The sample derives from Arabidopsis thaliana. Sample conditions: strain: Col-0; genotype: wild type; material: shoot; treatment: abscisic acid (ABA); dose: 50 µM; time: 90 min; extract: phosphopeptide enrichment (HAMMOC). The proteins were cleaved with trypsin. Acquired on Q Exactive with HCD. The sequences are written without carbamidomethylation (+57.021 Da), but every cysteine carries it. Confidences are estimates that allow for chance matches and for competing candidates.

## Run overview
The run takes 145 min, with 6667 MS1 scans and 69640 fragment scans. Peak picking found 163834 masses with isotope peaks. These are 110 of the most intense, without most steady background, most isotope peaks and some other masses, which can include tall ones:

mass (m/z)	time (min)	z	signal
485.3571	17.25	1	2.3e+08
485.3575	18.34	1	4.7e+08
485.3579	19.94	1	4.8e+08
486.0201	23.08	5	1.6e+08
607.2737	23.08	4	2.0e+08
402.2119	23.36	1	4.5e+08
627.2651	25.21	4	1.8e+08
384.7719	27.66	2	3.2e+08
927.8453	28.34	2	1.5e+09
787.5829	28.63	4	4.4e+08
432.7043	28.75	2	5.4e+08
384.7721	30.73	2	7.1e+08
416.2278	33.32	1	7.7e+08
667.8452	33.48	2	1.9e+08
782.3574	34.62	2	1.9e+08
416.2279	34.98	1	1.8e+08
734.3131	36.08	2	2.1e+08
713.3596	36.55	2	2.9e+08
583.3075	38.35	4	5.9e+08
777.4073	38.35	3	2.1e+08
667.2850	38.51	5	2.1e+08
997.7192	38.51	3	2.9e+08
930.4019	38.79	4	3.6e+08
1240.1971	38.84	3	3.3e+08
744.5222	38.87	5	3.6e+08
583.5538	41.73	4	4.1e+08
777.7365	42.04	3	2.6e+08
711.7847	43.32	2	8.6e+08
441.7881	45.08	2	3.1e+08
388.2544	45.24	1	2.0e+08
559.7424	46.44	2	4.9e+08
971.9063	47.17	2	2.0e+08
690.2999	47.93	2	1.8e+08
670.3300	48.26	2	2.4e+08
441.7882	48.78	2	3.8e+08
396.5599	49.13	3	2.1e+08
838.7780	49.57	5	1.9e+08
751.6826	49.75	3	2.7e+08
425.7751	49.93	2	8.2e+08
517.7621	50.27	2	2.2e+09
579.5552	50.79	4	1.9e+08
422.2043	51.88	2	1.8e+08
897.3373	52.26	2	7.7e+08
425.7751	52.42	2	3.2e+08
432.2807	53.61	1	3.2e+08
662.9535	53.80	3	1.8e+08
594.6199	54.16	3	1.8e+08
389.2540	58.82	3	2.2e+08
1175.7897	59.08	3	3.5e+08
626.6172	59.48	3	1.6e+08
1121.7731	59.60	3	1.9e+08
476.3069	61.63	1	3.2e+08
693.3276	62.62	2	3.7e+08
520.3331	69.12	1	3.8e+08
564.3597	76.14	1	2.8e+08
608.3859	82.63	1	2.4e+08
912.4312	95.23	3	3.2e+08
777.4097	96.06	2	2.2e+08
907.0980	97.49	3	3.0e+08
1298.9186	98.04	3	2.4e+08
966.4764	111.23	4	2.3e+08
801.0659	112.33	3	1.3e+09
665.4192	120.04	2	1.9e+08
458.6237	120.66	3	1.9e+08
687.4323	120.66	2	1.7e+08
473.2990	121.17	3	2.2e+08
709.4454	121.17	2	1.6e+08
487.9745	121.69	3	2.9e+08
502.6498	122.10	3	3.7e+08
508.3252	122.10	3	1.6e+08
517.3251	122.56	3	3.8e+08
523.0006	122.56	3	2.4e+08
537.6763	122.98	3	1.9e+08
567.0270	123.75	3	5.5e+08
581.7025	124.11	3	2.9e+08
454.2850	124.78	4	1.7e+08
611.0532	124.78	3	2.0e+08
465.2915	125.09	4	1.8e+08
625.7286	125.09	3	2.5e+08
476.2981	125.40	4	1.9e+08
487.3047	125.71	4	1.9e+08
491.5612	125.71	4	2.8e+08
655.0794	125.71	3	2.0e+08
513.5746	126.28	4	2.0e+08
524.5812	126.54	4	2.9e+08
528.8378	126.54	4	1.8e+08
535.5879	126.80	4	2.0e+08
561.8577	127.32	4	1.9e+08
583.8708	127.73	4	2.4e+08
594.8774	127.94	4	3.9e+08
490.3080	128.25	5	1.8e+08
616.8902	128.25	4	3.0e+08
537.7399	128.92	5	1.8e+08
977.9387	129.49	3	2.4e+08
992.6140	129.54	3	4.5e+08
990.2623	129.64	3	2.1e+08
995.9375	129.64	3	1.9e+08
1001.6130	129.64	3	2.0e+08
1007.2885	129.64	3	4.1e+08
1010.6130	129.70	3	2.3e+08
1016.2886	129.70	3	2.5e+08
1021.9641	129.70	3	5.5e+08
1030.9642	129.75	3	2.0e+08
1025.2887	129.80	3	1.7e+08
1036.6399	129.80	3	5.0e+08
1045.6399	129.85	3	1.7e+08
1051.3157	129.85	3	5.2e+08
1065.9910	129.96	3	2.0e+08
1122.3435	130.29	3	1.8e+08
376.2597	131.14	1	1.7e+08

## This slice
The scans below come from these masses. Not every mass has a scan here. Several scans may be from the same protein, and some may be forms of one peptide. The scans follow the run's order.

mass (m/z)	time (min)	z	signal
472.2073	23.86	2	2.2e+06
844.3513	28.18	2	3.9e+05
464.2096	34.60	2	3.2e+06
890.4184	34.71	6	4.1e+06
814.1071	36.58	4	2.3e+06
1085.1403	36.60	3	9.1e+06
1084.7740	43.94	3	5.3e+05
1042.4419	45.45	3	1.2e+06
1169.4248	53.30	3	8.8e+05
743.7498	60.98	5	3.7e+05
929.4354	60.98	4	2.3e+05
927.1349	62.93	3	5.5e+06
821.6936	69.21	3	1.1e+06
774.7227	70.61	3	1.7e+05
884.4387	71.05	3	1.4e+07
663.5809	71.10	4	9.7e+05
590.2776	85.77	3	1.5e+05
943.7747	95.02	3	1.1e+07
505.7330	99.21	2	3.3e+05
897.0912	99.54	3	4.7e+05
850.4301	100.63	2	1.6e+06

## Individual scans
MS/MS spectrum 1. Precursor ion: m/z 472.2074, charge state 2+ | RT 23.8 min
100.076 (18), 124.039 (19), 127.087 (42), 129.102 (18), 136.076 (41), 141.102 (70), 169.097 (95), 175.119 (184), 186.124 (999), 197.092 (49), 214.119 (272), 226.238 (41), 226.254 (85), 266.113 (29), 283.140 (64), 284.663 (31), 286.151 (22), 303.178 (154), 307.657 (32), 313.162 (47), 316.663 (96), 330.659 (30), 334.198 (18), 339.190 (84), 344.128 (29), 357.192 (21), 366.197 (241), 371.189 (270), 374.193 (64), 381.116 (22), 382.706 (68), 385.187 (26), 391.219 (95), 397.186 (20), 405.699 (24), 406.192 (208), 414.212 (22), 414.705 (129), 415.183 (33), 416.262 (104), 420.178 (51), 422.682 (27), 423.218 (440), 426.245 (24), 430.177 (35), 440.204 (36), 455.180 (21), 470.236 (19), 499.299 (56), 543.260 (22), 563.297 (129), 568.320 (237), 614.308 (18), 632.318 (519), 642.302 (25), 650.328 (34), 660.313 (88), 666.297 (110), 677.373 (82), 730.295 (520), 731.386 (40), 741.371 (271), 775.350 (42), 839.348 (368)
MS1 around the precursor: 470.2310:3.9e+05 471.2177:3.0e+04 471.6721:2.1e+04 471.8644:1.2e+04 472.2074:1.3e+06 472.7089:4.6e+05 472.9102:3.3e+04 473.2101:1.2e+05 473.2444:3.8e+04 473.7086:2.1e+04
Fragment ions:
175.119	y1
186.124	a2
197.092	b2-NH3
214.119	b2
283.140	b3-H3PO4
286.151	y2-NH3
303.178	y2
316.663	y5-H3PO4(2+)
366.197	y6-H3PO4(2+)
381.116	b3
415.183	y6(2+)
416.262	y3
423.218	parent-H3PO4(2+)
430.177	b4-H3PO4
440.204	parent-CH4SO(2+)
499.299	y4-CH4SO
543.260	b5-H3PO4
563.297	y4
632.318	y5-H3PO4
666.297	y5-CH4SO
730.295	y5
731.386	y6-H3PO4
Call: NVS(ph)M(ox)IQR (prob. 0.99)
Protein: hypothetical protein (AT9943_LOCUS13906, A0A7G2ESA0)

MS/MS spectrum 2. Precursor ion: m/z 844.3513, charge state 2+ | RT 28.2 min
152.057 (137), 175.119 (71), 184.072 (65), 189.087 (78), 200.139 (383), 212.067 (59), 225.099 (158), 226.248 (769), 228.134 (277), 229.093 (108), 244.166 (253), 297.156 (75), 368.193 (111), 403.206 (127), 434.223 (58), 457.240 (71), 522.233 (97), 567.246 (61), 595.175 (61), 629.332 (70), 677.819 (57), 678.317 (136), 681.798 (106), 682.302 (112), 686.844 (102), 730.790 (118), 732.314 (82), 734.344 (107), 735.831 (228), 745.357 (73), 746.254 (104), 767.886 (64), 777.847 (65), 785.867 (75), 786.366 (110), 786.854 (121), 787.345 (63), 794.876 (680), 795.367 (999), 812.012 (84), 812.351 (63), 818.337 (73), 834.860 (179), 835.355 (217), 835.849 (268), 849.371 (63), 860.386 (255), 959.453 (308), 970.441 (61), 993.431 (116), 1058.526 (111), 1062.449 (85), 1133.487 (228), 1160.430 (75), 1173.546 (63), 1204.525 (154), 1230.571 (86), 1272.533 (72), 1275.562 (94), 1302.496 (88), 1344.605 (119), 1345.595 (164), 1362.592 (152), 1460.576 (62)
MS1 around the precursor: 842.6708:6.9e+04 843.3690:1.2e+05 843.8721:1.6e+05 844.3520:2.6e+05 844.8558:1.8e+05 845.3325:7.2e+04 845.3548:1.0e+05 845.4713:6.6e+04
Fragment ions:
200.139	a2
228.134	b2
297.156	b3-H2O
368.193	b4-H2O
434.223	y4
457.240	b5
567.246	y11-H3PO4(2+)
681.798	y14-H3PO4(2+)
682.302	y14-H3PO4(2+) isotope
730.790	y14(2+)
734.344	y6
787.345	y15(2+)
795.367	parent-H3PO4(2+)
835.355	parent-H2O(2+)
835.849	parent-NH3(2+)
849.371	y7
993.431	y9
1062.449	y10-H3PO4
1133.487	y11-H3PO4
1160.430	y10
1204.525	y12-H3PO4
1275.562	y13-H3PO4
1302.496	y12
1362.592	y14-H3PO4
1460.576	y14
Call: NLSAAAS(ph)GSDYHTGEK (prob. 0.95) / NLSAAASGS(ph)DYHTGEK (prob. 0.05)
Protein: At1g20670 (At1g20670, Q9LM88)

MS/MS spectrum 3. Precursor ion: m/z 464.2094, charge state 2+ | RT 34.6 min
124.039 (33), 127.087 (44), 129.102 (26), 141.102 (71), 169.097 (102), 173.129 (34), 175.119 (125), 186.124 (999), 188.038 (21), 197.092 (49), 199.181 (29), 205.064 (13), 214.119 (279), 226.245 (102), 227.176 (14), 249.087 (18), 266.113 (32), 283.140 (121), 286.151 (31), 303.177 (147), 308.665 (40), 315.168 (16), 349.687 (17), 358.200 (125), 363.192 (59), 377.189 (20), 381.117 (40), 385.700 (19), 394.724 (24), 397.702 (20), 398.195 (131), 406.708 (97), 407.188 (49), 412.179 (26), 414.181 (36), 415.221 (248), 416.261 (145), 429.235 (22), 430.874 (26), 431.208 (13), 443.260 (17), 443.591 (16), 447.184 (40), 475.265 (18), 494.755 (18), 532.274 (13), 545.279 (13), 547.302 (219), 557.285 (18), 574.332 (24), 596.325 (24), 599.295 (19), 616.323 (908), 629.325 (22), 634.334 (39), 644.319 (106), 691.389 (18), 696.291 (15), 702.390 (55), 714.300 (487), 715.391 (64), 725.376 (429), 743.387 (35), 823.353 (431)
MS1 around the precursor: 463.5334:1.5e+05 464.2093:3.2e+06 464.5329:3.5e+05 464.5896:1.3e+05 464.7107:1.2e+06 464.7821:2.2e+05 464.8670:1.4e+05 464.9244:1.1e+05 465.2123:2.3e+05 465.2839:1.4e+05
Against scan 1, the neutral mass is about 16.00 Da lighter. Shared peaks include that scan's b2, b3, y1, y2 and y3. Shifted by that mass, divided by the ion's charge: that scan's y4 to 547.302, y5 to 714.300, y6(2+) to 407.188.
Fragment ions:
175.119	y1
186.124	a2
197.092	b2-NH3
214.119	b2
283.140	b3-H3PO4
286.151	y2-NH3
303.177	y2
308.665	y5-H3PO4(2+)
358.200	y6-H3PO4(2+)
381.117	b3
407.188	y6(2+)
414.181	b4-H3PO4
415.221	parent-H3PO4(2+)
416.261	y3
547.302	y4
616.323	y5-H3PO4
696.291	y5-H2O
714.300	y5
715.391	y6-H3PO4
Call: NVS(ph)MIQR (prob. 0.99)
Protein: hypothetical protein (AT9943_LOCUS13906, A0A7G2ESA0)

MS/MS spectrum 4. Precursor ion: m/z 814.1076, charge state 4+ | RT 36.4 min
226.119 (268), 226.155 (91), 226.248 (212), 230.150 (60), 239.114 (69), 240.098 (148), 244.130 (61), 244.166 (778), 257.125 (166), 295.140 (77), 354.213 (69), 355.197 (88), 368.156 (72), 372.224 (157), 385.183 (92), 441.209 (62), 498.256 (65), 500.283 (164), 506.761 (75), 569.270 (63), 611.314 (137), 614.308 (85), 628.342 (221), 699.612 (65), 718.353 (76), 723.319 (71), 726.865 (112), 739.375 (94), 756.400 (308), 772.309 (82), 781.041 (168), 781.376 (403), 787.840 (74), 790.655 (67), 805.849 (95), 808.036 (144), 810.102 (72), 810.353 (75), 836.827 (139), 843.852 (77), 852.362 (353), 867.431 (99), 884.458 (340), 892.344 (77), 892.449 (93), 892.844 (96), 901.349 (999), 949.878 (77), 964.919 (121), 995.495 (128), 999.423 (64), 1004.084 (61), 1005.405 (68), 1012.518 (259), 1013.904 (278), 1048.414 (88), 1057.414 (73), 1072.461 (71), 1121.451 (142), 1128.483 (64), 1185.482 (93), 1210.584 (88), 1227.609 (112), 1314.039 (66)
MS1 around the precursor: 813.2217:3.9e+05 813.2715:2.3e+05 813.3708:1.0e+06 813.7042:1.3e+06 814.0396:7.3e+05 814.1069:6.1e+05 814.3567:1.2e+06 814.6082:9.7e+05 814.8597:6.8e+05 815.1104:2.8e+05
Fragment ions:
226.119	b2-H2O
226.155	y2-H2O
244.130	b2
244.166	y2
257.125	int QQ
354.213	y3-H2O
355.197	y3-NH3
372.224	y3
385.183	int QQQ
441.209	int PQSQ
500.283	y4
506.761	y8(2+)
569.270	int PQSQQ
611.314	y5-NH3
614.308	y10(2+)
628.342	y5
718.353	y12-NH3(2+)
723.319	b12-H3PO4(2+)
726.865	y12(2+)
739.375	y6-NH3
756.400	y6
772.309	b12(2+)
787.840	b13-H3PO4(2+)
790.655	b19(3+)
836.827	b13(2+)
852.362	b14-H3PO4(2+)
867.431	y7-NH3
884.458	y7
892.344	b14-H2O(2+)
892.844	b14-NH3(2+)
901.349	b14(2+)
949.878	b15(2+)
964.919	b16-H3PO4(2+)
995.495	y8-NH3
1004.084	b24(3+)
1012.518	y8
1013.904	b16(2+)
1048.414	b17-H2O(2+)
1057.414	b17(2+)
1072.461	b18-H3PO4(2+)
1121.451	b18(2+)
1185.482	b19(2+)
1210.584	y10-NH3
1227.609	y10
Call: KDFENLRQDS(ph)DDEEPQSQQQQQQQPK (prob. 0.99)
Protein: At1g20670 (At1g20670, Q9LM88)

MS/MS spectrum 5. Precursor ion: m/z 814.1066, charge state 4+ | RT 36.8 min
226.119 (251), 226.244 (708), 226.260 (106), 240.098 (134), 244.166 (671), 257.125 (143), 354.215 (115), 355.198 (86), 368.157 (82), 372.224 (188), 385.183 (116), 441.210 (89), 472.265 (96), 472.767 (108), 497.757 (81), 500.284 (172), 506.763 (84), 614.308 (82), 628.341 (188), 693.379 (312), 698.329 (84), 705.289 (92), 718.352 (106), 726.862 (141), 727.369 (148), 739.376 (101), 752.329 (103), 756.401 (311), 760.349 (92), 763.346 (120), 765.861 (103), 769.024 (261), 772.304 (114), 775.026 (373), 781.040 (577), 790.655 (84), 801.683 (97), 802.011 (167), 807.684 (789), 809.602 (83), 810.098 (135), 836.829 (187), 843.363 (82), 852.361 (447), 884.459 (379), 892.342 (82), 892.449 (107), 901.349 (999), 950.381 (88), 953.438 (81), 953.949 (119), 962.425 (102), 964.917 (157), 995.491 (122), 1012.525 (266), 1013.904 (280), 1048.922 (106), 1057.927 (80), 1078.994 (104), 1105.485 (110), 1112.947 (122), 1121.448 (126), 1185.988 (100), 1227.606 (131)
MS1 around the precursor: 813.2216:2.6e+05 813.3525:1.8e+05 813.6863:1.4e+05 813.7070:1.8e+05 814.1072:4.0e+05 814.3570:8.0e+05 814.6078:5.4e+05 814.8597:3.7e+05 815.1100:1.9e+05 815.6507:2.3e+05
Same precursor as scan 4 and at about the same time. The peaks in common include that scan's y5, y6, y7, y8, y8(2+), y10, y10(2+) and y12(2+).
Fragment ions:
226.119	b2-H2O
244.166	y2
257.125	int QQ
354.215	y3-H2O
355.198	y3-NH3
372.224	y3
385.183	int QQQ
441.210	int PQSQ
500.284	y4
506.763	y8(2+)
614.308	y10(2+)
628.341	y5
705.289	b17(3+)
718.352	y12-NH3(2+)
726.862	y12(2+)
727.369	y12(2+) isotope
739.376	y6-NH3
756.401	y6
772.304	b12(2+)
790.655	b19(3+)
809.602	parent-H2O(4+)
836.829	b13(2+)
852.361	b14-H3PO4(2+)
884.459	y7
892.342	b14-H2O(2+)
901.349	b14(2+)
962.425	y16-NH3(2+)
964.917	b16-H3PO4(2+)
995.491	y8-NH3
1012.525	y8
1013.904	b16(2+)
1121.448	b18(2+)
1227.606	y10
Call: KDFENLRQDS(ph)DDEEPQSQQQQQQQPK (prob. 0.90)
Protein: At1g20670 (At1g20670, Q9LM88)

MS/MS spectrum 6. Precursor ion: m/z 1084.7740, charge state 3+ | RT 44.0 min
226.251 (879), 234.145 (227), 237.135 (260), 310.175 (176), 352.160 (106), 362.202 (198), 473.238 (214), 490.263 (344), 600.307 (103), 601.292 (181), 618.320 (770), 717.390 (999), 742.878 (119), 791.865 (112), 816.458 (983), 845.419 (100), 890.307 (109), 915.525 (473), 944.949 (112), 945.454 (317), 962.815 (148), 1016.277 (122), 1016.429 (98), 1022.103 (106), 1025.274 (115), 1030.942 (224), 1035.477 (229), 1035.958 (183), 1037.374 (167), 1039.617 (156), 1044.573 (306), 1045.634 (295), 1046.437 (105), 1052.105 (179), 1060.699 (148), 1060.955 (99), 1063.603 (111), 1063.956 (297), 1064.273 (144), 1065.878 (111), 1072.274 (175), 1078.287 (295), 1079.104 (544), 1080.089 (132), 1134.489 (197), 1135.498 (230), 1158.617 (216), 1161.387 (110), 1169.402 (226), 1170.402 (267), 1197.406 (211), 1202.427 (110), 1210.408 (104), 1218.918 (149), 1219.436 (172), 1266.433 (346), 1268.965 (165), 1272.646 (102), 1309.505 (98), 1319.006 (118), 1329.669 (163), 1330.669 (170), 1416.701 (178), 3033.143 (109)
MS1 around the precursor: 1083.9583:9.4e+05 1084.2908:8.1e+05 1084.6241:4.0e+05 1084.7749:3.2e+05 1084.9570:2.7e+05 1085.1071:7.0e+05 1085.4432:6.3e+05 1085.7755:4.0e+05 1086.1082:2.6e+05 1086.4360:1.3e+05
Fragment ions:
234.145	y2
362.202	y3
473.238	y4-NH3
490.263	y4
600.307	y5-H2O
601.292	y5-NH3
618.320	y5
717.390	y6
816.458	y7
890.307	b7
915.525	y8
944.949	y18(2+)
1037.374	b8
1044.573	y9
1052.105	parent-H3PO4(3+)
1079.104	parent-NH3(3+)
1158.617	y10
1169.402	b20(2+)
1197.406	b9
1210.408	b21-NH3(2+)
1218.918	b21(2+)
1266.433	b10-H3PO4
1272.646	y11
1309.505	b23-NH3(2+)
1329.669	y12
1330.669	y12 isotope
1416.701	y13
Call: M(ox)TCQESHFCS(ph)PSSSNSGNNEVVVQQQSK (prob. 0.95)
Protein: BTB/POZ domain-containing protein SR1IP1 (SR1IP1, Q66GP0)

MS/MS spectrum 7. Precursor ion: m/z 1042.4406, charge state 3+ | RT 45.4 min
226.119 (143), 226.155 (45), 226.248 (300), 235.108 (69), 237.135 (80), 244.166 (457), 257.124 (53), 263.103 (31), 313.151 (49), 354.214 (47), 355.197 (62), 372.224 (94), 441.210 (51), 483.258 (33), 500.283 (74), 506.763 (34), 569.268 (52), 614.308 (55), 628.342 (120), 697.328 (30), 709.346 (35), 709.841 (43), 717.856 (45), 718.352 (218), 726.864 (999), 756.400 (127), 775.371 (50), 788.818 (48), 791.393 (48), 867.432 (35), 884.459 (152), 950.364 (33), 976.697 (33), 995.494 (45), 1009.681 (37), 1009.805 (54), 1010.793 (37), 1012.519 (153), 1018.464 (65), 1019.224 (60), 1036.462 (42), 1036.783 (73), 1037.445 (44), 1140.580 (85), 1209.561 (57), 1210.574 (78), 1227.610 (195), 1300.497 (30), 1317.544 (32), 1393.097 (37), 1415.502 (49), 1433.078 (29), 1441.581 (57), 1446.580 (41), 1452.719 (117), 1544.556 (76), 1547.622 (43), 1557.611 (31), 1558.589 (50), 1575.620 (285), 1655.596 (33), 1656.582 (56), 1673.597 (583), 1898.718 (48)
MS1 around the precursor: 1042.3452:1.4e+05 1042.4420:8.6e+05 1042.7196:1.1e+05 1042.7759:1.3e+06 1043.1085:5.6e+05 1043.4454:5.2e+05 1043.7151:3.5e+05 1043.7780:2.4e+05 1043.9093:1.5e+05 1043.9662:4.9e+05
Relative to scan 5, the neutral mass is about 128.10 Da lighter. Shared peaks include that scan's y5, y6, y7, y8, y8(2+), y10, y10(2+) and y12(2+).
Fragment ions:
226.119	int PQ
226.155	y2-H2O
235.108	a2
244.166	y2
257.124	int QQ
263.103	b2
313.151	int PQS
354.214	y3-H2O
355.197	y3-NH3
372.224	y3
441.210	int PQSQ
483.258	y4-NH3
500.283	y4
506.763	y8(2+)
569.268	int PQSQQ
614.308	y10(2+)
628.342	y5
697.328	int PQSQQQ
717.856	y12-H2O(2+)
718.352	y12-NH3(2+)
726.864	y12(2+)
756.400	y6
775.371	b6
867.432	y7-NH3
884.459	y7
995.494	y8-NH3
1012.519	y8
1018.464	b8
1140.580	y9
1210.574	y10-NH3
1227.610	y10
1300.497	b10
1317.544	b11-H3PO4
1415.502	b11
1433.078	b23-NH3(2+)
1441.581	b23(2+)
1446.580	b12-H3PO4
1452.719	y12
1544.556	b12
1575.620	b13-H3PO4
1655.596	b13-H2O
1656.582	b13-NH3
1673.597	b13
1898.718	b15
Call: DFENLRQDS(ph)DDEEPQSQQQQQQQPK (prob. 0.99)
Protein: At1g20670 (At1g20670, Q9LM88)

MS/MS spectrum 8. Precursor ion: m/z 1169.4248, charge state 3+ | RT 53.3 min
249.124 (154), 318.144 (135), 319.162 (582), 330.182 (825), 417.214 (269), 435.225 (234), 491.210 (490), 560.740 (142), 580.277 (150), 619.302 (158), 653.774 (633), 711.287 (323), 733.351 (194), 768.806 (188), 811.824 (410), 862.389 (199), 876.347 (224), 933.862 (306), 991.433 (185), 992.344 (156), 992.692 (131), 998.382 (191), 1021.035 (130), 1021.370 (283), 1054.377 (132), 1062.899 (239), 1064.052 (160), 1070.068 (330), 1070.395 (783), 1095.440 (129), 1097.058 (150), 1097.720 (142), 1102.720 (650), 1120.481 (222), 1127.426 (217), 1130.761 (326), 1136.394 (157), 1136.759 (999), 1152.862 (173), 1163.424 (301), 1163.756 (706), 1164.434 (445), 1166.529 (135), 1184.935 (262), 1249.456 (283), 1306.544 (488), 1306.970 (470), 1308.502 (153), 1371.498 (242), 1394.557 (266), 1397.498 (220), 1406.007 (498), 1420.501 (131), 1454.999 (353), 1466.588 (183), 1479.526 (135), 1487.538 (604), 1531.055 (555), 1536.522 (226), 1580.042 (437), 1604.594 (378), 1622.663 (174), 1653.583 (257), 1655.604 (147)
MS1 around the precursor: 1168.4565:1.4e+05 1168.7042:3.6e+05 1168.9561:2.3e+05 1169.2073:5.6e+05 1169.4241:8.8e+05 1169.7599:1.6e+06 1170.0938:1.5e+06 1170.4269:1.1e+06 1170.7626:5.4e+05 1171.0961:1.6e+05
Fragment ions: none made
Call: no peptide assigned

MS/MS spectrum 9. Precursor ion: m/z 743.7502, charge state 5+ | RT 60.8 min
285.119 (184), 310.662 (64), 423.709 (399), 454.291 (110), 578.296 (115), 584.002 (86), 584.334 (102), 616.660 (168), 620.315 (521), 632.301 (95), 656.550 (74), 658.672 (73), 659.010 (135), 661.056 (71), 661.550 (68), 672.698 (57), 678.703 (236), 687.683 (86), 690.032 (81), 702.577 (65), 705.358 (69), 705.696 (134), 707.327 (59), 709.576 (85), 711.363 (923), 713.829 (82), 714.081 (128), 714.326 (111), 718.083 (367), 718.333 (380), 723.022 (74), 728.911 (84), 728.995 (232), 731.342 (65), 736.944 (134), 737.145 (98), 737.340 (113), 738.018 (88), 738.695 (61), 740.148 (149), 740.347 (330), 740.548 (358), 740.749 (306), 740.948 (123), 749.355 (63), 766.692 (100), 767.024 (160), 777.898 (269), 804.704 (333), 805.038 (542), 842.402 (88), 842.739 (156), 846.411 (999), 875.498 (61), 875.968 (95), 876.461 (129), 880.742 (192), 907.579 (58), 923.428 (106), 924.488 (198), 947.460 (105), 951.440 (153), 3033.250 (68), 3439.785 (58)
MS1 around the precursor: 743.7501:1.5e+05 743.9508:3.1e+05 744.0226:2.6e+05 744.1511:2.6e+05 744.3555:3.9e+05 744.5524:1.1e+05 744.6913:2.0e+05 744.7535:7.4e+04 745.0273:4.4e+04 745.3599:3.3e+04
Fragment ions:
310.662	y5(2+)
423.709	y7(2+)
620.315	y5
728.995	b19(3+)
731.342	y6-H2O
740.148	parent-H2O(5+)
740.347	parent-NH3(5+)
740.548	parent-NH3(5+) isotope
740.749	parent-NH3(5+) 2nd isotope
740.948	parent-NH3(5+) 3rd isotope
749.355	y6
766.692	b20(3+)
767.024	b20(3+) isotope
804.704	b21(3+)
805.038	b21(3+) isotope
842.402	b22(3+)
842.739	b22(3+) isotope
846.411	y7
880.742	b23(3+)
923.428	b24(3+)
947.460	y8
Call: LLHGLNSHSHRHS(ph)PNSQSDLNLDQTPEPSFNR (prob. 0.50) / LLHGLNS(ph)HSHRHSPNSQSDLNLDQTPEPSFNR (prob. 0.15) / LLHGLNSHS(ph)HRHSPNSQSDLNLDQTPEPSFNR (prob. 0.10) / LLHGLNSHSHRHSPNSQS(ph)DLNLDQTPEPSFNR (prob. 0.05)
Protein: At1g20670 (At1g20670, Q9LM88), if the peptide is right

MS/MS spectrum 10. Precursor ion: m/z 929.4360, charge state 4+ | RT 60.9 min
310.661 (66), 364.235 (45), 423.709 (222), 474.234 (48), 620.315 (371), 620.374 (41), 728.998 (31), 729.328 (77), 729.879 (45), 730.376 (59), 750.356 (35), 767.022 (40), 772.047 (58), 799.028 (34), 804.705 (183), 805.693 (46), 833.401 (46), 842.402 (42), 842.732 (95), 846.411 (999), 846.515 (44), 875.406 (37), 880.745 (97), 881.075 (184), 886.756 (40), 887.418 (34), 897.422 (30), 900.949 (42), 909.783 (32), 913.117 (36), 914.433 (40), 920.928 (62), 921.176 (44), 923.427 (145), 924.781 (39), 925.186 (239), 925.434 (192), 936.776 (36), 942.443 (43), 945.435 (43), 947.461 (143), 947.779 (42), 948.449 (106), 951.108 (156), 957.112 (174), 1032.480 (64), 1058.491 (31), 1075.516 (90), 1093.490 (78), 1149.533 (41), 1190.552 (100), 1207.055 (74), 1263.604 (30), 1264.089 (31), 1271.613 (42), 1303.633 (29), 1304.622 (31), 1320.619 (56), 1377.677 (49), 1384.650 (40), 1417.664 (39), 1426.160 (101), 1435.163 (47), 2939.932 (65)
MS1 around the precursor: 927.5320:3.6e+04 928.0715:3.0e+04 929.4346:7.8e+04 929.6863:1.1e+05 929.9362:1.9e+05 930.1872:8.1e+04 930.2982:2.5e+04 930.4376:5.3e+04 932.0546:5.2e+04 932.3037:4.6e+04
Fragment ions:
310.661	y5(2+)
364.235	b3
423.709	y7(2+)
474.234	y8(2+)
620.315	y5
728.998	b19(3+)
729.328	b19(3+) isotope
729.879	b13-H3PO4(2+)
730.376	b13-H3PO4(2+) isotope
804.705	b21(3+)
842.402	b22(3+)
842.732	b22(3+) isotope
846.411	y7
875.406	b15-H2O(2+)
880.745	b23(3+)
881.075	b23(3+) isotope
923.427	b24(3+)
925.186	parent-NH3(4+)
925.434	parent-NH3(4+) isotope
947.461	y8
957.112	b25(3+)
1032.480	b27(3+)
1058.491	y9-NH3
1075.516	y9
1149.533	b20(2+)
1190.552	y10
1271.613	b23-H3PO4(2+)
1303.633	y11
1320.619	b23(2+)
1384.650	b24(2+)
1417.664	y12
1426.160	b25-H2O(2+)
1435.163	b25(2+)
Call: LLHGLNSHSHRHS(ph)PNSQSDLNLDQTPEPSFNR (prob. 0.60) / LLHGLNS(ph)HSHRHSPNSQSDLNLDQTPEPSFNR (prob. 0.15) / LLHGLNSHS(ph)HRHSPNSQSDLNLDQTPEPSFNR (prob. 0.10)
Protein: At1g20670 (At1g20670, Q9LM88)

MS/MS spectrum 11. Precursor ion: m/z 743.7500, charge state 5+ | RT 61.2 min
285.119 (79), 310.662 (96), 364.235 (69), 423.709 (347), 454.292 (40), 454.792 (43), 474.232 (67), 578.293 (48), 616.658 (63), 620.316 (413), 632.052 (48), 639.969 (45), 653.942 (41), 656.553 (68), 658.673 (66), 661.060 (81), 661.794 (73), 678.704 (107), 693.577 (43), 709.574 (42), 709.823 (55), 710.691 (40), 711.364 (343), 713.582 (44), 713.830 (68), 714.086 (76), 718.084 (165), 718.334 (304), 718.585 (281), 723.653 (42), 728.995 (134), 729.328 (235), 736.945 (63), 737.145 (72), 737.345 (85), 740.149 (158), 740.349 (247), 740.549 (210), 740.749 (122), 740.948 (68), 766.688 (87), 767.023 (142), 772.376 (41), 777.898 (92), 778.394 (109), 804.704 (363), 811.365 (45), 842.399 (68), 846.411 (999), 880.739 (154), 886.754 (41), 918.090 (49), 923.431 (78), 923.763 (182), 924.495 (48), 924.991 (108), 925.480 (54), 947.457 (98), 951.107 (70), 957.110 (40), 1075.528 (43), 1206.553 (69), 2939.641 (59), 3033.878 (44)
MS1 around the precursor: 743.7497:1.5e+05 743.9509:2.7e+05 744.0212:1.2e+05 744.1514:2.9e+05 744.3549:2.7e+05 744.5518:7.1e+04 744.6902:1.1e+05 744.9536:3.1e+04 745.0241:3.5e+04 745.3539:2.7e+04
Fragment ions:
310.662	y5(2+)
364.235	b3
423.709	y7(2+)
474.232	y8(2+)
620.316	y5
728.995	b19(3+)
729.328	b19(3+) isotope
740.149	parent-H2O(5+)
740.349	parent-NH3(5+)
740.549	parent-NH3(5+) isotope
740.749	parent-NH3(5+) 2nd isotope
740.948	parent-NH3(5+) 3rd isotope
766.688	b20(3+)
767.023	b20(3+) isotope
804.704	b21(3+)
842.399	b22(3+)
846.411	y7
880.739	b23(3+)
923.431	b24(3+)
923.763	b24(3+) isotope
947.457	y8
957.110	b25(3+)
1206.553	b21(2+)
Call: LLHGLNSHSHRHS(ph)PNSQSDLNLDQTPEPSFNR (prob. 0.50) / LLHGLNS(ph)HSHRHSPNSQSDLNLDQTPEPSFNR (prob. 0.15) / LLHGLNSHS(ph)HRHSPNSQSDLNLDQTPEPSFNR (prob. 0.10)
Protein: At1g20670 (At1g20670, Q9LM88), if the peptide is right

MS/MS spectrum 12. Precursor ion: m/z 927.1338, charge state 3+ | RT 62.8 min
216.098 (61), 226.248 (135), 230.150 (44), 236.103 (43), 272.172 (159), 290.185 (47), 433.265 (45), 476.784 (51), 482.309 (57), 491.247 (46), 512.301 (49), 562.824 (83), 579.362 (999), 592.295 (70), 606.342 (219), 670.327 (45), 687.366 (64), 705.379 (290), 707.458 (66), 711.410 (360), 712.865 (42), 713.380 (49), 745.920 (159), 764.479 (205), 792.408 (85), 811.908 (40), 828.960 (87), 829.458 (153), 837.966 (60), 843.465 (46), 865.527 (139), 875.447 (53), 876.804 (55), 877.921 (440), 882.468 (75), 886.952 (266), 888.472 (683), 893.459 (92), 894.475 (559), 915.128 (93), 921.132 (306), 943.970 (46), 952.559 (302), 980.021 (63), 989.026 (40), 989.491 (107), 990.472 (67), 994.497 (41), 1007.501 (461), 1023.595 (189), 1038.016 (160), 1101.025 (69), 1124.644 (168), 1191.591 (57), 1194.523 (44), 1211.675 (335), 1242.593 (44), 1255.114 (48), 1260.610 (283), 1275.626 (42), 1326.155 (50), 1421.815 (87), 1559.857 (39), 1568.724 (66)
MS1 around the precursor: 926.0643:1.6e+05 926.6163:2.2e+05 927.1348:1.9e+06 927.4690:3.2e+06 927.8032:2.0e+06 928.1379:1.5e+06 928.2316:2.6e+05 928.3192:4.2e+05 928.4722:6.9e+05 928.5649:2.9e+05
Fragment ions:
216.098	int TN
230.150	b2
272.172	y2
290.185	y5(2+)
433.265	y8(2+)
476.784	y9(2+)
482.309	y4
491.247	b5
512.301	y10(2+)
562.824	y11(2+)
579.362	y5
592.295	b6
606.342	y12(2+)
687.366	b7-H2O
705.379	b7
707.458	y6
711.410	y14(2+)
745.920	y15-H3PO4(2+)
764.479	y7
792.408	b8
837.966	y17-H3PO4(2+)
865.527	y8
875.447	b9-H2O
886.952	y17(2+)
893.459	b9
894.475	parent-H3PO4(3+)
921.132	parent-H2O(3+)
943.970	y18(2+)
952.559	y9
989.026	y20-H3PO4(2+)
989.491	b10-H2O
990.472	b10-NH3
994.497	y19(2+)
1007.501	b10
1023.595	y10
1038.016	y20(2+)
1101.025	b22(2+)
1124.644	y11
1191.591	b12
1211.675	y12
1260.610	b13-H3PO4
1275.626	y25(2+)
1326.155	y26(2+)
1421.815	y14
1568.724	b15
Call: KTSSSTISTNPSS(ph)PISTASTGKPPLPR (prob. 0.99)
Protein: BTB/POZ domain-containing protein SR1IP1 (SR1IP1, Q66GP0)

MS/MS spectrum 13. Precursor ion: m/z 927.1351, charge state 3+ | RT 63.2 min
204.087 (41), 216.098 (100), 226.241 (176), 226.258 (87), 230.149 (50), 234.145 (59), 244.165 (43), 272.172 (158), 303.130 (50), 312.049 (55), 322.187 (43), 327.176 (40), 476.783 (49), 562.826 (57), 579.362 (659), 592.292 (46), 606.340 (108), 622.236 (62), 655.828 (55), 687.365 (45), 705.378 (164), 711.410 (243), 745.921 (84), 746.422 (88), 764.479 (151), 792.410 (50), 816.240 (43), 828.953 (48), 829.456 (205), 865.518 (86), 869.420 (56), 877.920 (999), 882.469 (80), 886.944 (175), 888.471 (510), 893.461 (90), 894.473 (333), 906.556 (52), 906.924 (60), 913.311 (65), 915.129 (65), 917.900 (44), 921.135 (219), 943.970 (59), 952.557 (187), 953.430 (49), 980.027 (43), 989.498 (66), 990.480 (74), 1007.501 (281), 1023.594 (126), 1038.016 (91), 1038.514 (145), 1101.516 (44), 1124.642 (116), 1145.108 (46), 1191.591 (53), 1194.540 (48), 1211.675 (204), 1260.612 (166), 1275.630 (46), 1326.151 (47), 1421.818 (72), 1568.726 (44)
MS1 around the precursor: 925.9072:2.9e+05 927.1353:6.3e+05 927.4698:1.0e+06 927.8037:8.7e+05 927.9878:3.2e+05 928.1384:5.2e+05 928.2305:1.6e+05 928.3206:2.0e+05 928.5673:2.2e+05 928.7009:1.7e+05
The same precursor as scan 12 and at about the same time. Recurring here: scan 12's y12(2+), y14, y14(2+), y17(2+), y18(2+), y20(2+), y25(2+) and y26(2+).
Fragment ions:
216.098	int TN
230.149	b2
272.172	y2
303.130	int STN
476.783	y9(2+)
562.826	y11(2+)
579.362	y5
592.292	b6
606.340	y12(2+)
687.365	b7-H2O
705.378	b7
711.410	y14(2+)
745.921	y15-H3PO4(2+)
746.422	y15-H3PO4(2+) isotope
764.479	y7
792.410	b8
865.518	y8
886.944	y17(2+)
893.461	b9
894.473	parent-H3PO4(3+)
921.135	parent-H2O(3+)
943.970	y18(2+)
952.557	y9
989.498	b10-H2O
990.480	b10-NH3
1007.501	b10
1023.594	y10
1038.016	y20(2+)
1038.514	y20(2+) isotope
1124.642	y11
1191.591	b12
1211.675	y12
1260.612	b13-H3PO4
1275.630	y25(2+)
1326.151	y26(2+)
1421.818	y14
1568.726	b15
Call: KTSSSTISTNPSS(ph)PISTASTGKPPLPR (prob. 0.99)
Protein: BTB/POZ domain-containing protein SR1IP1 (SR1IP1, Q66GP0)

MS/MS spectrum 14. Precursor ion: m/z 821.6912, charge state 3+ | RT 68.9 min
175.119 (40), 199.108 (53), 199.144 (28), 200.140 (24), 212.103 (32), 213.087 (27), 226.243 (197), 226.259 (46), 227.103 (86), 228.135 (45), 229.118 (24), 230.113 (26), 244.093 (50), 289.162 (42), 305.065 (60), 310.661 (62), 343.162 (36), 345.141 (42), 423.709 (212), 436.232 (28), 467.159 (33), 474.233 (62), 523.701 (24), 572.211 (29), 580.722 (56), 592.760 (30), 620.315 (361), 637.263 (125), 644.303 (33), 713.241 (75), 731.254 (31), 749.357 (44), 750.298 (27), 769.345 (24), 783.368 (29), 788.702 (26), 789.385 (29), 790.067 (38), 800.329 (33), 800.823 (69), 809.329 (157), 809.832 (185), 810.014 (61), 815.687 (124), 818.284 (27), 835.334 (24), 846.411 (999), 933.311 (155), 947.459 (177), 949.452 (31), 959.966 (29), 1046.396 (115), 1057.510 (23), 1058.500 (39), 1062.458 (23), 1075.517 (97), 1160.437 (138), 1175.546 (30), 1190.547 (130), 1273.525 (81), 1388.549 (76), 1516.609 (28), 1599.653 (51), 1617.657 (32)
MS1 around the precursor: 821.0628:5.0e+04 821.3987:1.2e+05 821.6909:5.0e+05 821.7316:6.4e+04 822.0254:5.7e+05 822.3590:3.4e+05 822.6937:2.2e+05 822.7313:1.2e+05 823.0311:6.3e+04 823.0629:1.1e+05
Fragment ions:
175.119	y1
199.108	int TP
200.140	int LN-CO
212.103	int PN
227.103	int PE
228.135	int LN
229.118	int DL
230.113	int QT
244.093	int DQ
289.162	y2
305.065	b2
310.661	y5(2+)
343.162	int DLN
345.141	int DQT
423.709	y7(2+)
436.232	y3
467.159	b8(2+)
474.233	y8(2+)
523.701	b9(2+)
572.211	b10-NH3(2+)
580.722	b10(2+)
620.315	y5
637.263	b11(2+)
713.241	b6-H2O
731.254	b6
749.357	y6
750.298	b13-NH3(2+)
800.329	b14-H2O(2+)
800.823	b14-NH3(2+)
809.329	b14(2+)
809.832	b14(2+) isotope
815.687	parent-H2O(3+)
818.284	b7
835.334	b8-H3PO4
846.411	y7
933.311	b8
947.459	y8
1046.396	b9
1057.510	y9-H2O
1058.500	y9-NH3
1062.458	b10-H3PO4
1075.517	y9
1160.437	b10
1175.546	b11-H3PO4
1190.547	y10
1273.525	b11
1388.549	b12
1516.609	b13
1599.653	b14-H2O
1617.657	b14
Call: HS(ph)PNSQSDLNLDQTPEPSFNR (prob. 0.98)
Protein: At1g20670 (At1g20670, Q9LM88)

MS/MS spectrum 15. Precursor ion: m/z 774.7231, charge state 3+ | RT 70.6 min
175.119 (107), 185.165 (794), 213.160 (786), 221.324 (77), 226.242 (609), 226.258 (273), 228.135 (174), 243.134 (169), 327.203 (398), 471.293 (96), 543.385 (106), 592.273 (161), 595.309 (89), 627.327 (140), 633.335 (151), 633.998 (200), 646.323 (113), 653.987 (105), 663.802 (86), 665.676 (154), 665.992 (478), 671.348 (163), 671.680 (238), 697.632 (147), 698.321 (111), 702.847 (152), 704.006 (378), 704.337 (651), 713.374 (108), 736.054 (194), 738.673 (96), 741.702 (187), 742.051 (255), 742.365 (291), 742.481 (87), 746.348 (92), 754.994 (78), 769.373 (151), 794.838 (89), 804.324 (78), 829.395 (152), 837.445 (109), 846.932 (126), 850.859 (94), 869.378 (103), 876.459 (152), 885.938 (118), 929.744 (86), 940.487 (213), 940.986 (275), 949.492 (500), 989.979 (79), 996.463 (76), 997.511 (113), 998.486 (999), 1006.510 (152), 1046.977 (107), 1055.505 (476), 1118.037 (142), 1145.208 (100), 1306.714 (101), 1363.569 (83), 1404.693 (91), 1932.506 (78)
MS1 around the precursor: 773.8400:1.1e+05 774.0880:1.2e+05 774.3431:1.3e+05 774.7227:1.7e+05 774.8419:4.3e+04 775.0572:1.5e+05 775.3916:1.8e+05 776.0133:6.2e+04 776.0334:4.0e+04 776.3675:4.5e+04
Fragment ions:
185.165	a2
213.160	b2
327.203	b3
543.385	y5
592.273	int PEIDH
665.992	y18(3+)
702.847	y13(2+)
704.006	y19(3+)
704.337	y19(3+) isotope
741.702	y20(3+)
742.051	parent-H3PO4(3+)
742.481	y7
949.492	y18-H3PO4(2+)
989.979	y18-NH3(2+)
997.511	b9-H2O
998.486	y18(2+)
1006.510	y19-H3PO4(2+)
1046.977	y19-NH3(2+)
1055.505	y19(2+)
1306.714	y13-H3PO4
1404.693	y13
Call: VLNPEIDHPSSSS(ph)HQAGLLIK (prob. 0.35) / VLNPEIDHPSSS(ph)SHQAGLLIK (prob. 0.30) / VLNPEIDHPSS(ph)SSHQAGLLIK (prob. 0.15) / VLNPEIDHPS(ph)SSSHQAGLLIK (prob. 0.10)
Protein: At1g20670 (At1g20670, Q9LM88)

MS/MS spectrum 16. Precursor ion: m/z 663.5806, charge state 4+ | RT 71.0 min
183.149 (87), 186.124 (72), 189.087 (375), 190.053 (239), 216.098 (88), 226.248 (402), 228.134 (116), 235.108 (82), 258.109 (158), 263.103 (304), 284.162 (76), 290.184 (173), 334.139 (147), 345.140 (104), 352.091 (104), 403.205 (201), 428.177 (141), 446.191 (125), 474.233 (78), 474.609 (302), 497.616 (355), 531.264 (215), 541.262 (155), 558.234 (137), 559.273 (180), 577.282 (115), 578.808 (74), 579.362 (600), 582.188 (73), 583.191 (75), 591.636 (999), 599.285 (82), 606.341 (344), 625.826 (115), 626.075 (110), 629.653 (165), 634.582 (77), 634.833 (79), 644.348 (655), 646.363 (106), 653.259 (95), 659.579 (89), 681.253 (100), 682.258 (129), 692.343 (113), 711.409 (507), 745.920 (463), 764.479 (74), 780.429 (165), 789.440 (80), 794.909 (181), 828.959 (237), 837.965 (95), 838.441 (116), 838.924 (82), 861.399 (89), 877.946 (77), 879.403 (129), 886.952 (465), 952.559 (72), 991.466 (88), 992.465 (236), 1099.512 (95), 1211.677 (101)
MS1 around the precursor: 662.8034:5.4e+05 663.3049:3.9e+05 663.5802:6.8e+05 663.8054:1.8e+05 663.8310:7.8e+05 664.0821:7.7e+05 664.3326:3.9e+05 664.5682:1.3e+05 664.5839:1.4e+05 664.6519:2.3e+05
Compared with scan 12, the neutral mass is about 128.09 Da lighter. Recurring here: that scan's y5, y5(2+), y7, y9, y12, y12(2+), y14(2+) and y17(2+). Moved by the same mass: scan 12's b7 to 577.282 (b6 here), b10 to 879.403 (b9 here).
Fragment ions:
186.124	int GK
189.087	b2
216.098	int TN
258.109	b3-H2O
290.184	y5(2+)
345.140	b4-H2O
352.091	int PSS(ph)
446.191	b5-H2O
474.609	y14(3+)
559.273	b6-H2O
577.282	b6
579.362	y5
591.636	y17(3+)
606.341	y12(2+)
629.653	y18(3+)
692.343	y20(3+)
711.409	y14(2+)
745.920	y15-H3PO4(2+)
764.479	y7
789.440	y16-H3PO4(2+)
794.909	y15(2+)
837.965	y17-H3PO4(2+)
861.399	b9-H2O
877.946	y17-H2O(2+)
879.403	b9
886.952	y17(2+)
952.559	y9
1211.677	y12
Call: TSSSTISTNPSS(ph)PISTASTGKPPLPR (prob. 0.90)
Protein: BTB/POZ domain-containing protein SR1IP1 (SR1IP1, Q66GP0)

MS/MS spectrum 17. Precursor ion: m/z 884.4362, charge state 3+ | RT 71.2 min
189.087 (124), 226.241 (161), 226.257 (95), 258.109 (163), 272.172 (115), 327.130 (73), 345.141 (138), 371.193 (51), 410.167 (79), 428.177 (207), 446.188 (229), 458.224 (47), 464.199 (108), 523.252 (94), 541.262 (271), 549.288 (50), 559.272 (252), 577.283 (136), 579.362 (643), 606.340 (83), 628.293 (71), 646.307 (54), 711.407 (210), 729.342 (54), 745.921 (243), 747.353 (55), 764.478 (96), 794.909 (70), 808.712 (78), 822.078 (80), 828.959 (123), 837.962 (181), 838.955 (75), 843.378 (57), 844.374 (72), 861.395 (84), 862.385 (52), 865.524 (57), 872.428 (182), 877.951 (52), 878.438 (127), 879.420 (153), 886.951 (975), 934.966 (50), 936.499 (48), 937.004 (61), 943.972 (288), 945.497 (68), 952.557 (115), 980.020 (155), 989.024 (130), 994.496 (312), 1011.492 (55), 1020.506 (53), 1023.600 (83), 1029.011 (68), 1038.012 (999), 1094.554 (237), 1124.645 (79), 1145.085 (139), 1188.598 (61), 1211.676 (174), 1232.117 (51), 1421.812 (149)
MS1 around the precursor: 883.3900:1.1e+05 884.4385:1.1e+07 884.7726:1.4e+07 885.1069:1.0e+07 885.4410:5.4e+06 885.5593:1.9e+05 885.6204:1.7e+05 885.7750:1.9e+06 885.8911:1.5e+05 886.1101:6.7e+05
The same neutral mass as scan 16, at another charge and at about the same time. The peaks in common include scan 16's y5, y7, y9, y12, y12(2+), y14(2+), y15(2+) and y17(2+).
Fragment ions:
189.087	b2
258.109	b3-H2O
272.172	y2
345.141	b4-H2O
446.188	b5-H2O
464.199	b5
549.288	a6
559.272	b6-H2O
577.283	b6
579.362	y5
606.340	y12(2+)
646.307	b7-H2O
711.407	y14(2+)
745.921	y15-H3PO4(2+)
747.353	b8-H2O
764.478	y7
794.909	y15(2+)
837.962	y17-H3PO4(2+)
861.395	b9-H2O
862.385	b9-NH3
865.524	y8
877.951	y17-H2O(2+)
878.438	parent-H2O(3+)
886.951	y17(2+)
934.966	y18-H2O(2+)
943.972	y18(2+)
952.557	y9
989.024	y20-H3PO4(2+)
994.496	y19(2+)
1023.600	y10
1029.011	y20-H2O(2+)
1038.012	y20(2+)
1094.554	y21(2+)
1124.645	y11
1145.085	y22(2+)
1188.598	y23(2+)
1211.676	y12
1232.117	y24(2+)
1421.812	y14
Call: TSSSTISTNPSS(ph)PISTASTGKPPLPR (prob. 0.99)
Protein: BTB/POZ domain-containing protein SR1IP1 (SR1IP1, Q66GP0)

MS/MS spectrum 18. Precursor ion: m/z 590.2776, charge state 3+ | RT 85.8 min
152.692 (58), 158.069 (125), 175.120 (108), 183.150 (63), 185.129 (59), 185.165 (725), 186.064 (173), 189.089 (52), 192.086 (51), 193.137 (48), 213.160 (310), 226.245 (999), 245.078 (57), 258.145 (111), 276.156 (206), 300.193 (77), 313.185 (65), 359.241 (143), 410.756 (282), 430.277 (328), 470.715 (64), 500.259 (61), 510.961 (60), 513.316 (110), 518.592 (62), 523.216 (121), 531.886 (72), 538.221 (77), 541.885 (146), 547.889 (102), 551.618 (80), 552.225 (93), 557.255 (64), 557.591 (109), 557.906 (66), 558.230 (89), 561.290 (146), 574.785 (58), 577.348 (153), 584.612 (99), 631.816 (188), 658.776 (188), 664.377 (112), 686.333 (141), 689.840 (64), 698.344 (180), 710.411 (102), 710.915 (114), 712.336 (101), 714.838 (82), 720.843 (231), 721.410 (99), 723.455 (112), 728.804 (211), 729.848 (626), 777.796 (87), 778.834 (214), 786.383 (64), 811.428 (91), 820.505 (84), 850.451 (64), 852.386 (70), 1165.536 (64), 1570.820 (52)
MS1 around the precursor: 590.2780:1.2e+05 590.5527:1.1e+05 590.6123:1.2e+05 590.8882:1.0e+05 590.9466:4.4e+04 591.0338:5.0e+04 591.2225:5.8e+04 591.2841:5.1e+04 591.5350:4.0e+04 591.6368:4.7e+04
Fragment ions:
185.165	a2
213.160	b2
258.145	y2-H2O
276.156	y2
300.193	b3
557.255	y14(3+)
557.591	y14(3+) isotope
561.290	y5
584.612	parent-NH3(3+)
686.333	y12-H3PO4(2+)
698.344	y6
729.848	y13-H3PO4(2+)
778.834	y13(2+)
786.383	y14-H3PO4(2+)
811.428	y7
Call: VLSS(ph)TENFIHGLDEK (prob. 0.60) / VLSST(ph)ENFIHGLDEK (prob. 0.35)
Protein: ATP-citrate synthase alpha chain protein 3 (ACLA-3, O80526)

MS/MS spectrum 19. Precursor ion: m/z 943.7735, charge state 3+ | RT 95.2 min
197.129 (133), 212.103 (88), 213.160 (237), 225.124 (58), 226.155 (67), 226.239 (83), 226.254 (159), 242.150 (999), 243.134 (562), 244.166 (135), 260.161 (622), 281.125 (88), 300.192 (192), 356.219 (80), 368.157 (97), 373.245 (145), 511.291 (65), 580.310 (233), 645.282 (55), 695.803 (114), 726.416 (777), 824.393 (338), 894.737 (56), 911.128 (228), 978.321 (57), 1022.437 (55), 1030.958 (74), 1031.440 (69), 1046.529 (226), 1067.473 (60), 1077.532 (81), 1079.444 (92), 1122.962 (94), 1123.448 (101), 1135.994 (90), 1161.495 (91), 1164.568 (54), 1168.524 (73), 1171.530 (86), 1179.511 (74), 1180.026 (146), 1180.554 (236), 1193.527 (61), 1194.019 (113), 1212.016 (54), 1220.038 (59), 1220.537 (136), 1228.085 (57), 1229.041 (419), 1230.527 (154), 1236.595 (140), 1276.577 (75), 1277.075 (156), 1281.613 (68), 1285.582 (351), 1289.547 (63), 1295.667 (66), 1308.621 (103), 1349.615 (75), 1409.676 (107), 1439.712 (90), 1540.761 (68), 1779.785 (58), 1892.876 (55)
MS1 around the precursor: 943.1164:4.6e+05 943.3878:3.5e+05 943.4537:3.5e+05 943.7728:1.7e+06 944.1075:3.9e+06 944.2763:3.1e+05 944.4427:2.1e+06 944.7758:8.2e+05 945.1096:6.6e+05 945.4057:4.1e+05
Fragment ions:
212.103	int PN
213.160	b2
242.150	y2-H2O
243.134	y2-NH3
260.161	y2
300.192	b3
356.219	y3-NH3
373.245	y3
511.291	b5
580.310	b6-H3PO4
1161.495	b11
1193.527	b23(2+)
1194.019	b23(2+) isotope
1220.038	b24-H2O(2+)
1220.537	b24-NH3(2+)
1229.041	b24(2+)
1236.595	b25-H3PO4(2+)
1276.577	b25-H2O(2+)
1277.075	b25-NH3(2+)
1285.582	b25(2+)
1289.547	b12
1295.667	y12
1349.615	b26(2+)
1439.712	y14
1540.761	y15
Call: LVSPNS(ph)PGSNQQTGSSSSQHPDLALQL (prob. 0.90) / LVSPNSPGS(ph)NQQTGSSSSQHPDLALQL (prob. 0.05)
Protein: At1g20670 (At1g20670, Q9LM88)

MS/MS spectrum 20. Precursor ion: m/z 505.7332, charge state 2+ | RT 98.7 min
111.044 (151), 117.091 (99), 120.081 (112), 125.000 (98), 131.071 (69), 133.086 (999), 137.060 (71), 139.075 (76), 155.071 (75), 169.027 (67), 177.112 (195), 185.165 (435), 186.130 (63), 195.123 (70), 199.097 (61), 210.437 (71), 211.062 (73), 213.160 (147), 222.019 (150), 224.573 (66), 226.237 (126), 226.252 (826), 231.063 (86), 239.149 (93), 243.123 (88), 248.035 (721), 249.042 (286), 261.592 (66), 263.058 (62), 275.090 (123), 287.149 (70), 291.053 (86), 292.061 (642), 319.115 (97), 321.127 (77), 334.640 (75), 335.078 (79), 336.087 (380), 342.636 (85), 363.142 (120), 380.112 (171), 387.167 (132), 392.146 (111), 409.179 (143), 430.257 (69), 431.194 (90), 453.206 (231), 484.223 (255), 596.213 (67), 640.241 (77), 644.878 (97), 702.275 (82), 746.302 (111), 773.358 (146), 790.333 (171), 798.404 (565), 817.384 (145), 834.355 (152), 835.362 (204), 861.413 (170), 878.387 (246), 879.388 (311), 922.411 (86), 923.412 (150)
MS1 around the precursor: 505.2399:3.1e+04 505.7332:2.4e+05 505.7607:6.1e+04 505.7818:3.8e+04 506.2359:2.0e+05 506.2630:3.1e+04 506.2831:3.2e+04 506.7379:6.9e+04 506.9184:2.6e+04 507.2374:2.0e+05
Fragment ions: none made
Call: unassigned

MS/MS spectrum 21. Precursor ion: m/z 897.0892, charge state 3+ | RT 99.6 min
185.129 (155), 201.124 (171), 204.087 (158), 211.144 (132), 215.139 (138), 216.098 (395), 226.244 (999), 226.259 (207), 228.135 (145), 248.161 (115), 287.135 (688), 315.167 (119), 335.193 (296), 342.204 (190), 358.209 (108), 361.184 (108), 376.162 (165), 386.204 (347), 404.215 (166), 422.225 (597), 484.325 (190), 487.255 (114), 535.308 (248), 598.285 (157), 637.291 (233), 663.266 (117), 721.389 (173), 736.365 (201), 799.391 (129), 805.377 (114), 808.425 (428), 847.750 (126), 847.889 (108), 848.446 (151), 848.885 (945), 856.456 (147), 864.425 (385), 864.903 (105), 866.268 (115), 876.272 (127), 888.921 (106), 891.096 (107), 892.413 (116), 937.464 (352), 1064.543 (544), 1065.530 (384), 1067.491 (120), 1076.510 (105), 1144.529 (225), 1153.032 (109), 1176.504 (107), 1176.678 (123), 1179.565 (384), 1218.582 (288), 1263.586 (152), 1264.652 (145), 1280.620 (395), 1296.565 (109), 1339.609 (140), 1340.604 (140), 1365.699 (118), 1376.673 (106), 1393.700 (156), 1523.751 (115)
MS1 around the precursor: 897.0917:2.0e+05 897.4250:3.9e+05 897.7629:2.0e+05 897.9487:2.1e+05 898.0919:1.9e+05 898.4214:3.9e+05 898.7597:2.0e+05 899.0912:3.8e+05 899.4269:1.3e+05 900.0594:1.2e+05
Fragment ions:
248.161	y2
287.135	b3
335.193	y3
358.209	a4
386.204	b4
404.215	y4-H2O
422.225	y4
487.255	b5
535.308	y5
598.285	b6-H2O
721.389	y6
808.425	y7
937.464	y8
1065.530	y9
1179.565	y10
1263.586	y11-NH3
1280.620	y11
1296.565	b12
1376.673	y12-NH3
1393.700	y12
Call: SAQVTESTDFTELTNQESWLSSTK (prob. 0.99)
Protein: ATP-citrate synthase alpha chain protein 3 (ACLA-3, O80526)

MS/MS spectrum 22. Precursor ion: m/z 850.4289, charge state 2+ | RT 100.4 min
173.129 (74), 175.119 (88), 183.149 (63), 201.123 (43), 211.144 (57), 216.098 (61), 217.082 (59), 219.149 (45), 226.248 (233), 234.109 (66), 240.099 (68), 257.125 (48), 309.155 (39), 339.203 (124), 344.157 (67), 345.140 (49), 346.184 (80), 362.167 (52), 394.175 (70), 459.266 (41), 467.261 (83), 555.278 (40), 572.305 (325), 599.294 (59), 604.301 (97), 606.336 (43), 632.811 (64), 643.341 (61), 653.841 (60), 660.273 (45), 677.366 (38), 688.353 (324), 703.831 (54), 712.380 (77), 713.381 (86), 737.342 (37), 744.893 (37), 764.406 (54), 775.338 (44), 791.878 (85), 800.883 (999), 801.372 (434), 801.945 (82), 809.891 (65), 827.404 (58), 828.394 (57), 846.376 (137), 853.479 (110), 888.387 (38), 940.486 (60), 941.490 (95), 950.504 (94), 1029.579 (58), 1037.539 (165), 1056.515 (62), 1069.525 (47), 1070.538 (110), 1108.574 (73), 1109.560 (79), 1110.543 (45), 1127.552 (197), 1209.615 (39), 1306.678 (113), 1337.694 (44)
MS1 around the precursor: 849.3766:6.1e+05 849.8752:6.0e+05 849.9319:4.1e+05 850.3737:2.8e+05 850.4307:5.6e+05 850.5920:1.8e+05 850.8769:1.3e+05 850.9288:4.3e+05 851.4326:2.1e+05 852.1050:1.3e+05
Fragment ions:
175.119	y1
346.184	y3
394.175	b3
459.266	y4
606.336	y5
653.841	y13(2+)
677.366	y6
688.353	y14-H3PO4(2+)
737.342	y14(2+)
744.893	y15-H3PO4(2+)
764.406	y7
950.504	y9
1037.539	y10
1108.574	y11
1209.615	y12
1306.678	y13
Call: ILS(ph)PTASVSSAFIGNR (prob. 0.99)
Protein: At1g20670 (At1g20670, Q9LM88)

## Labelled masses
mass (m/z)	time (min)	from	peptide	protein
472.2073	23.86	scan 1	NVS(ph)M(ox)IQR	hypothetical protein (A0A7G2ESA0)
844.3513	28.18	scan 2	NLSAAAS(ph)GSDYHTGEK (site uncertain)	At1g20670 (Q9LM88)
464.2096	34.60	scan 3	NVS(ph)MIQR	hypothetical protein (A0A7G2ESA0)
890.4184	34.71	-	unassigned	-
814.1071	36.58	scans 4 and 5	KDFENLRQDS(ph)DDEEPQSQQQQQQQPK	At1g20670 (Q9LM88)
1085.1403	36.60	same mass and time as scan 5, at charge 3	KDFENLRQDS(ph)DDEEPQSQQQQQQQPK	At1g20670 (Q9LM88)
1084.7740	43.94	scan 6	M(ox)TCQESHFCS(ph)PSSSNSGNNEVVVQQQSK	SR1IP1
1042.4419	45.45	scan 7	DFENLRQDS(ph)DDEEPQSQQQQQQQPK	At1g20670 (Q9LM88)
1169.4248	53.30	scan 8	unassigned	-
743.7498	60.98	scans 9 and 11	LLHGLNSHSHRHS(ph)PNSQSDLNLDQTPEPSFNR (uncertain)	At1g20670 (Q9LM88), if the peptide is right
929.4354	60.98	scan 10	LLHGLNSHSHRHS(ph)PNSQSDLNLDQTPEPSFNR (site uncertain)	At1g20670 (Q9LM88)
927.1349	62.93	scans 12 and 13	KTSSSTISTNPSS(ph)PISTASTGKPPLPR	SR1IP1
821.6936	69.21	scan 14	HS(ph)PNSQSDLNLDQTPEPSFNR	At1g20670 (Q9LM88)
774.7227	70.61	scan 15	VLNPEIDHPSSSS(ph)HQAGLLIK (site uncertain)	At1g20670 (Q9LM88)
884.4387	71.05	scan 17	TSSSTISTNPSS(ph)PISTASTGKPPLPR	SR1IP1
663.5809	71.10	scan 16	TSSSTISTNPSS(ph)PISTASTGKPPLPR	SR1IP1
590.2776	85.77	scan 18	VLSS(ph)TENFIHGLDEK (site uncertain)	ACLA-3
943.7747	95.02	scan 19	LVSPNS(ph)PGSNQQTGSSSSQHPDLALQL (site uncertain)	At1g20670 (Q9LM88)
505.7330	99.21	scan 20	unassigned	-
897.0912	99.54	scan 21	SAQVTESTDFTELTNQESWLSSTK	ACLA-3
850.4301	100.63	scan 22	ILS(ph)PTASVSSAFIGNR	At1g20670 (Q9LM88)

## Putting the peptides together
- Scans 2, 4, 5, 7, 10, 14, 15, 19 and 22: 8 peptides of At1g20670 (At1g20670, Q9LM88). These scans cover residues 105-136, 138-153, 270-295, 512-527, 544-564 and 626-652 of its 652 residues. Scans 9 and 11 may belong here too.
- Scans 6, 12, 13, 16 and 17: 3 peptides of BTB/POZ domain-containing protein SR1IP1 (SR1IP1, Q66GP0). These scans cover residues 169-196 and 539-565 of its 604 residues.
- Scans 18 and 21: 2 peptides of ATP-citrate synthase alpha chain protein 3 (ACLA-3, O80526). These scans cover residues 31-54 and 242-256 of its 424 residues.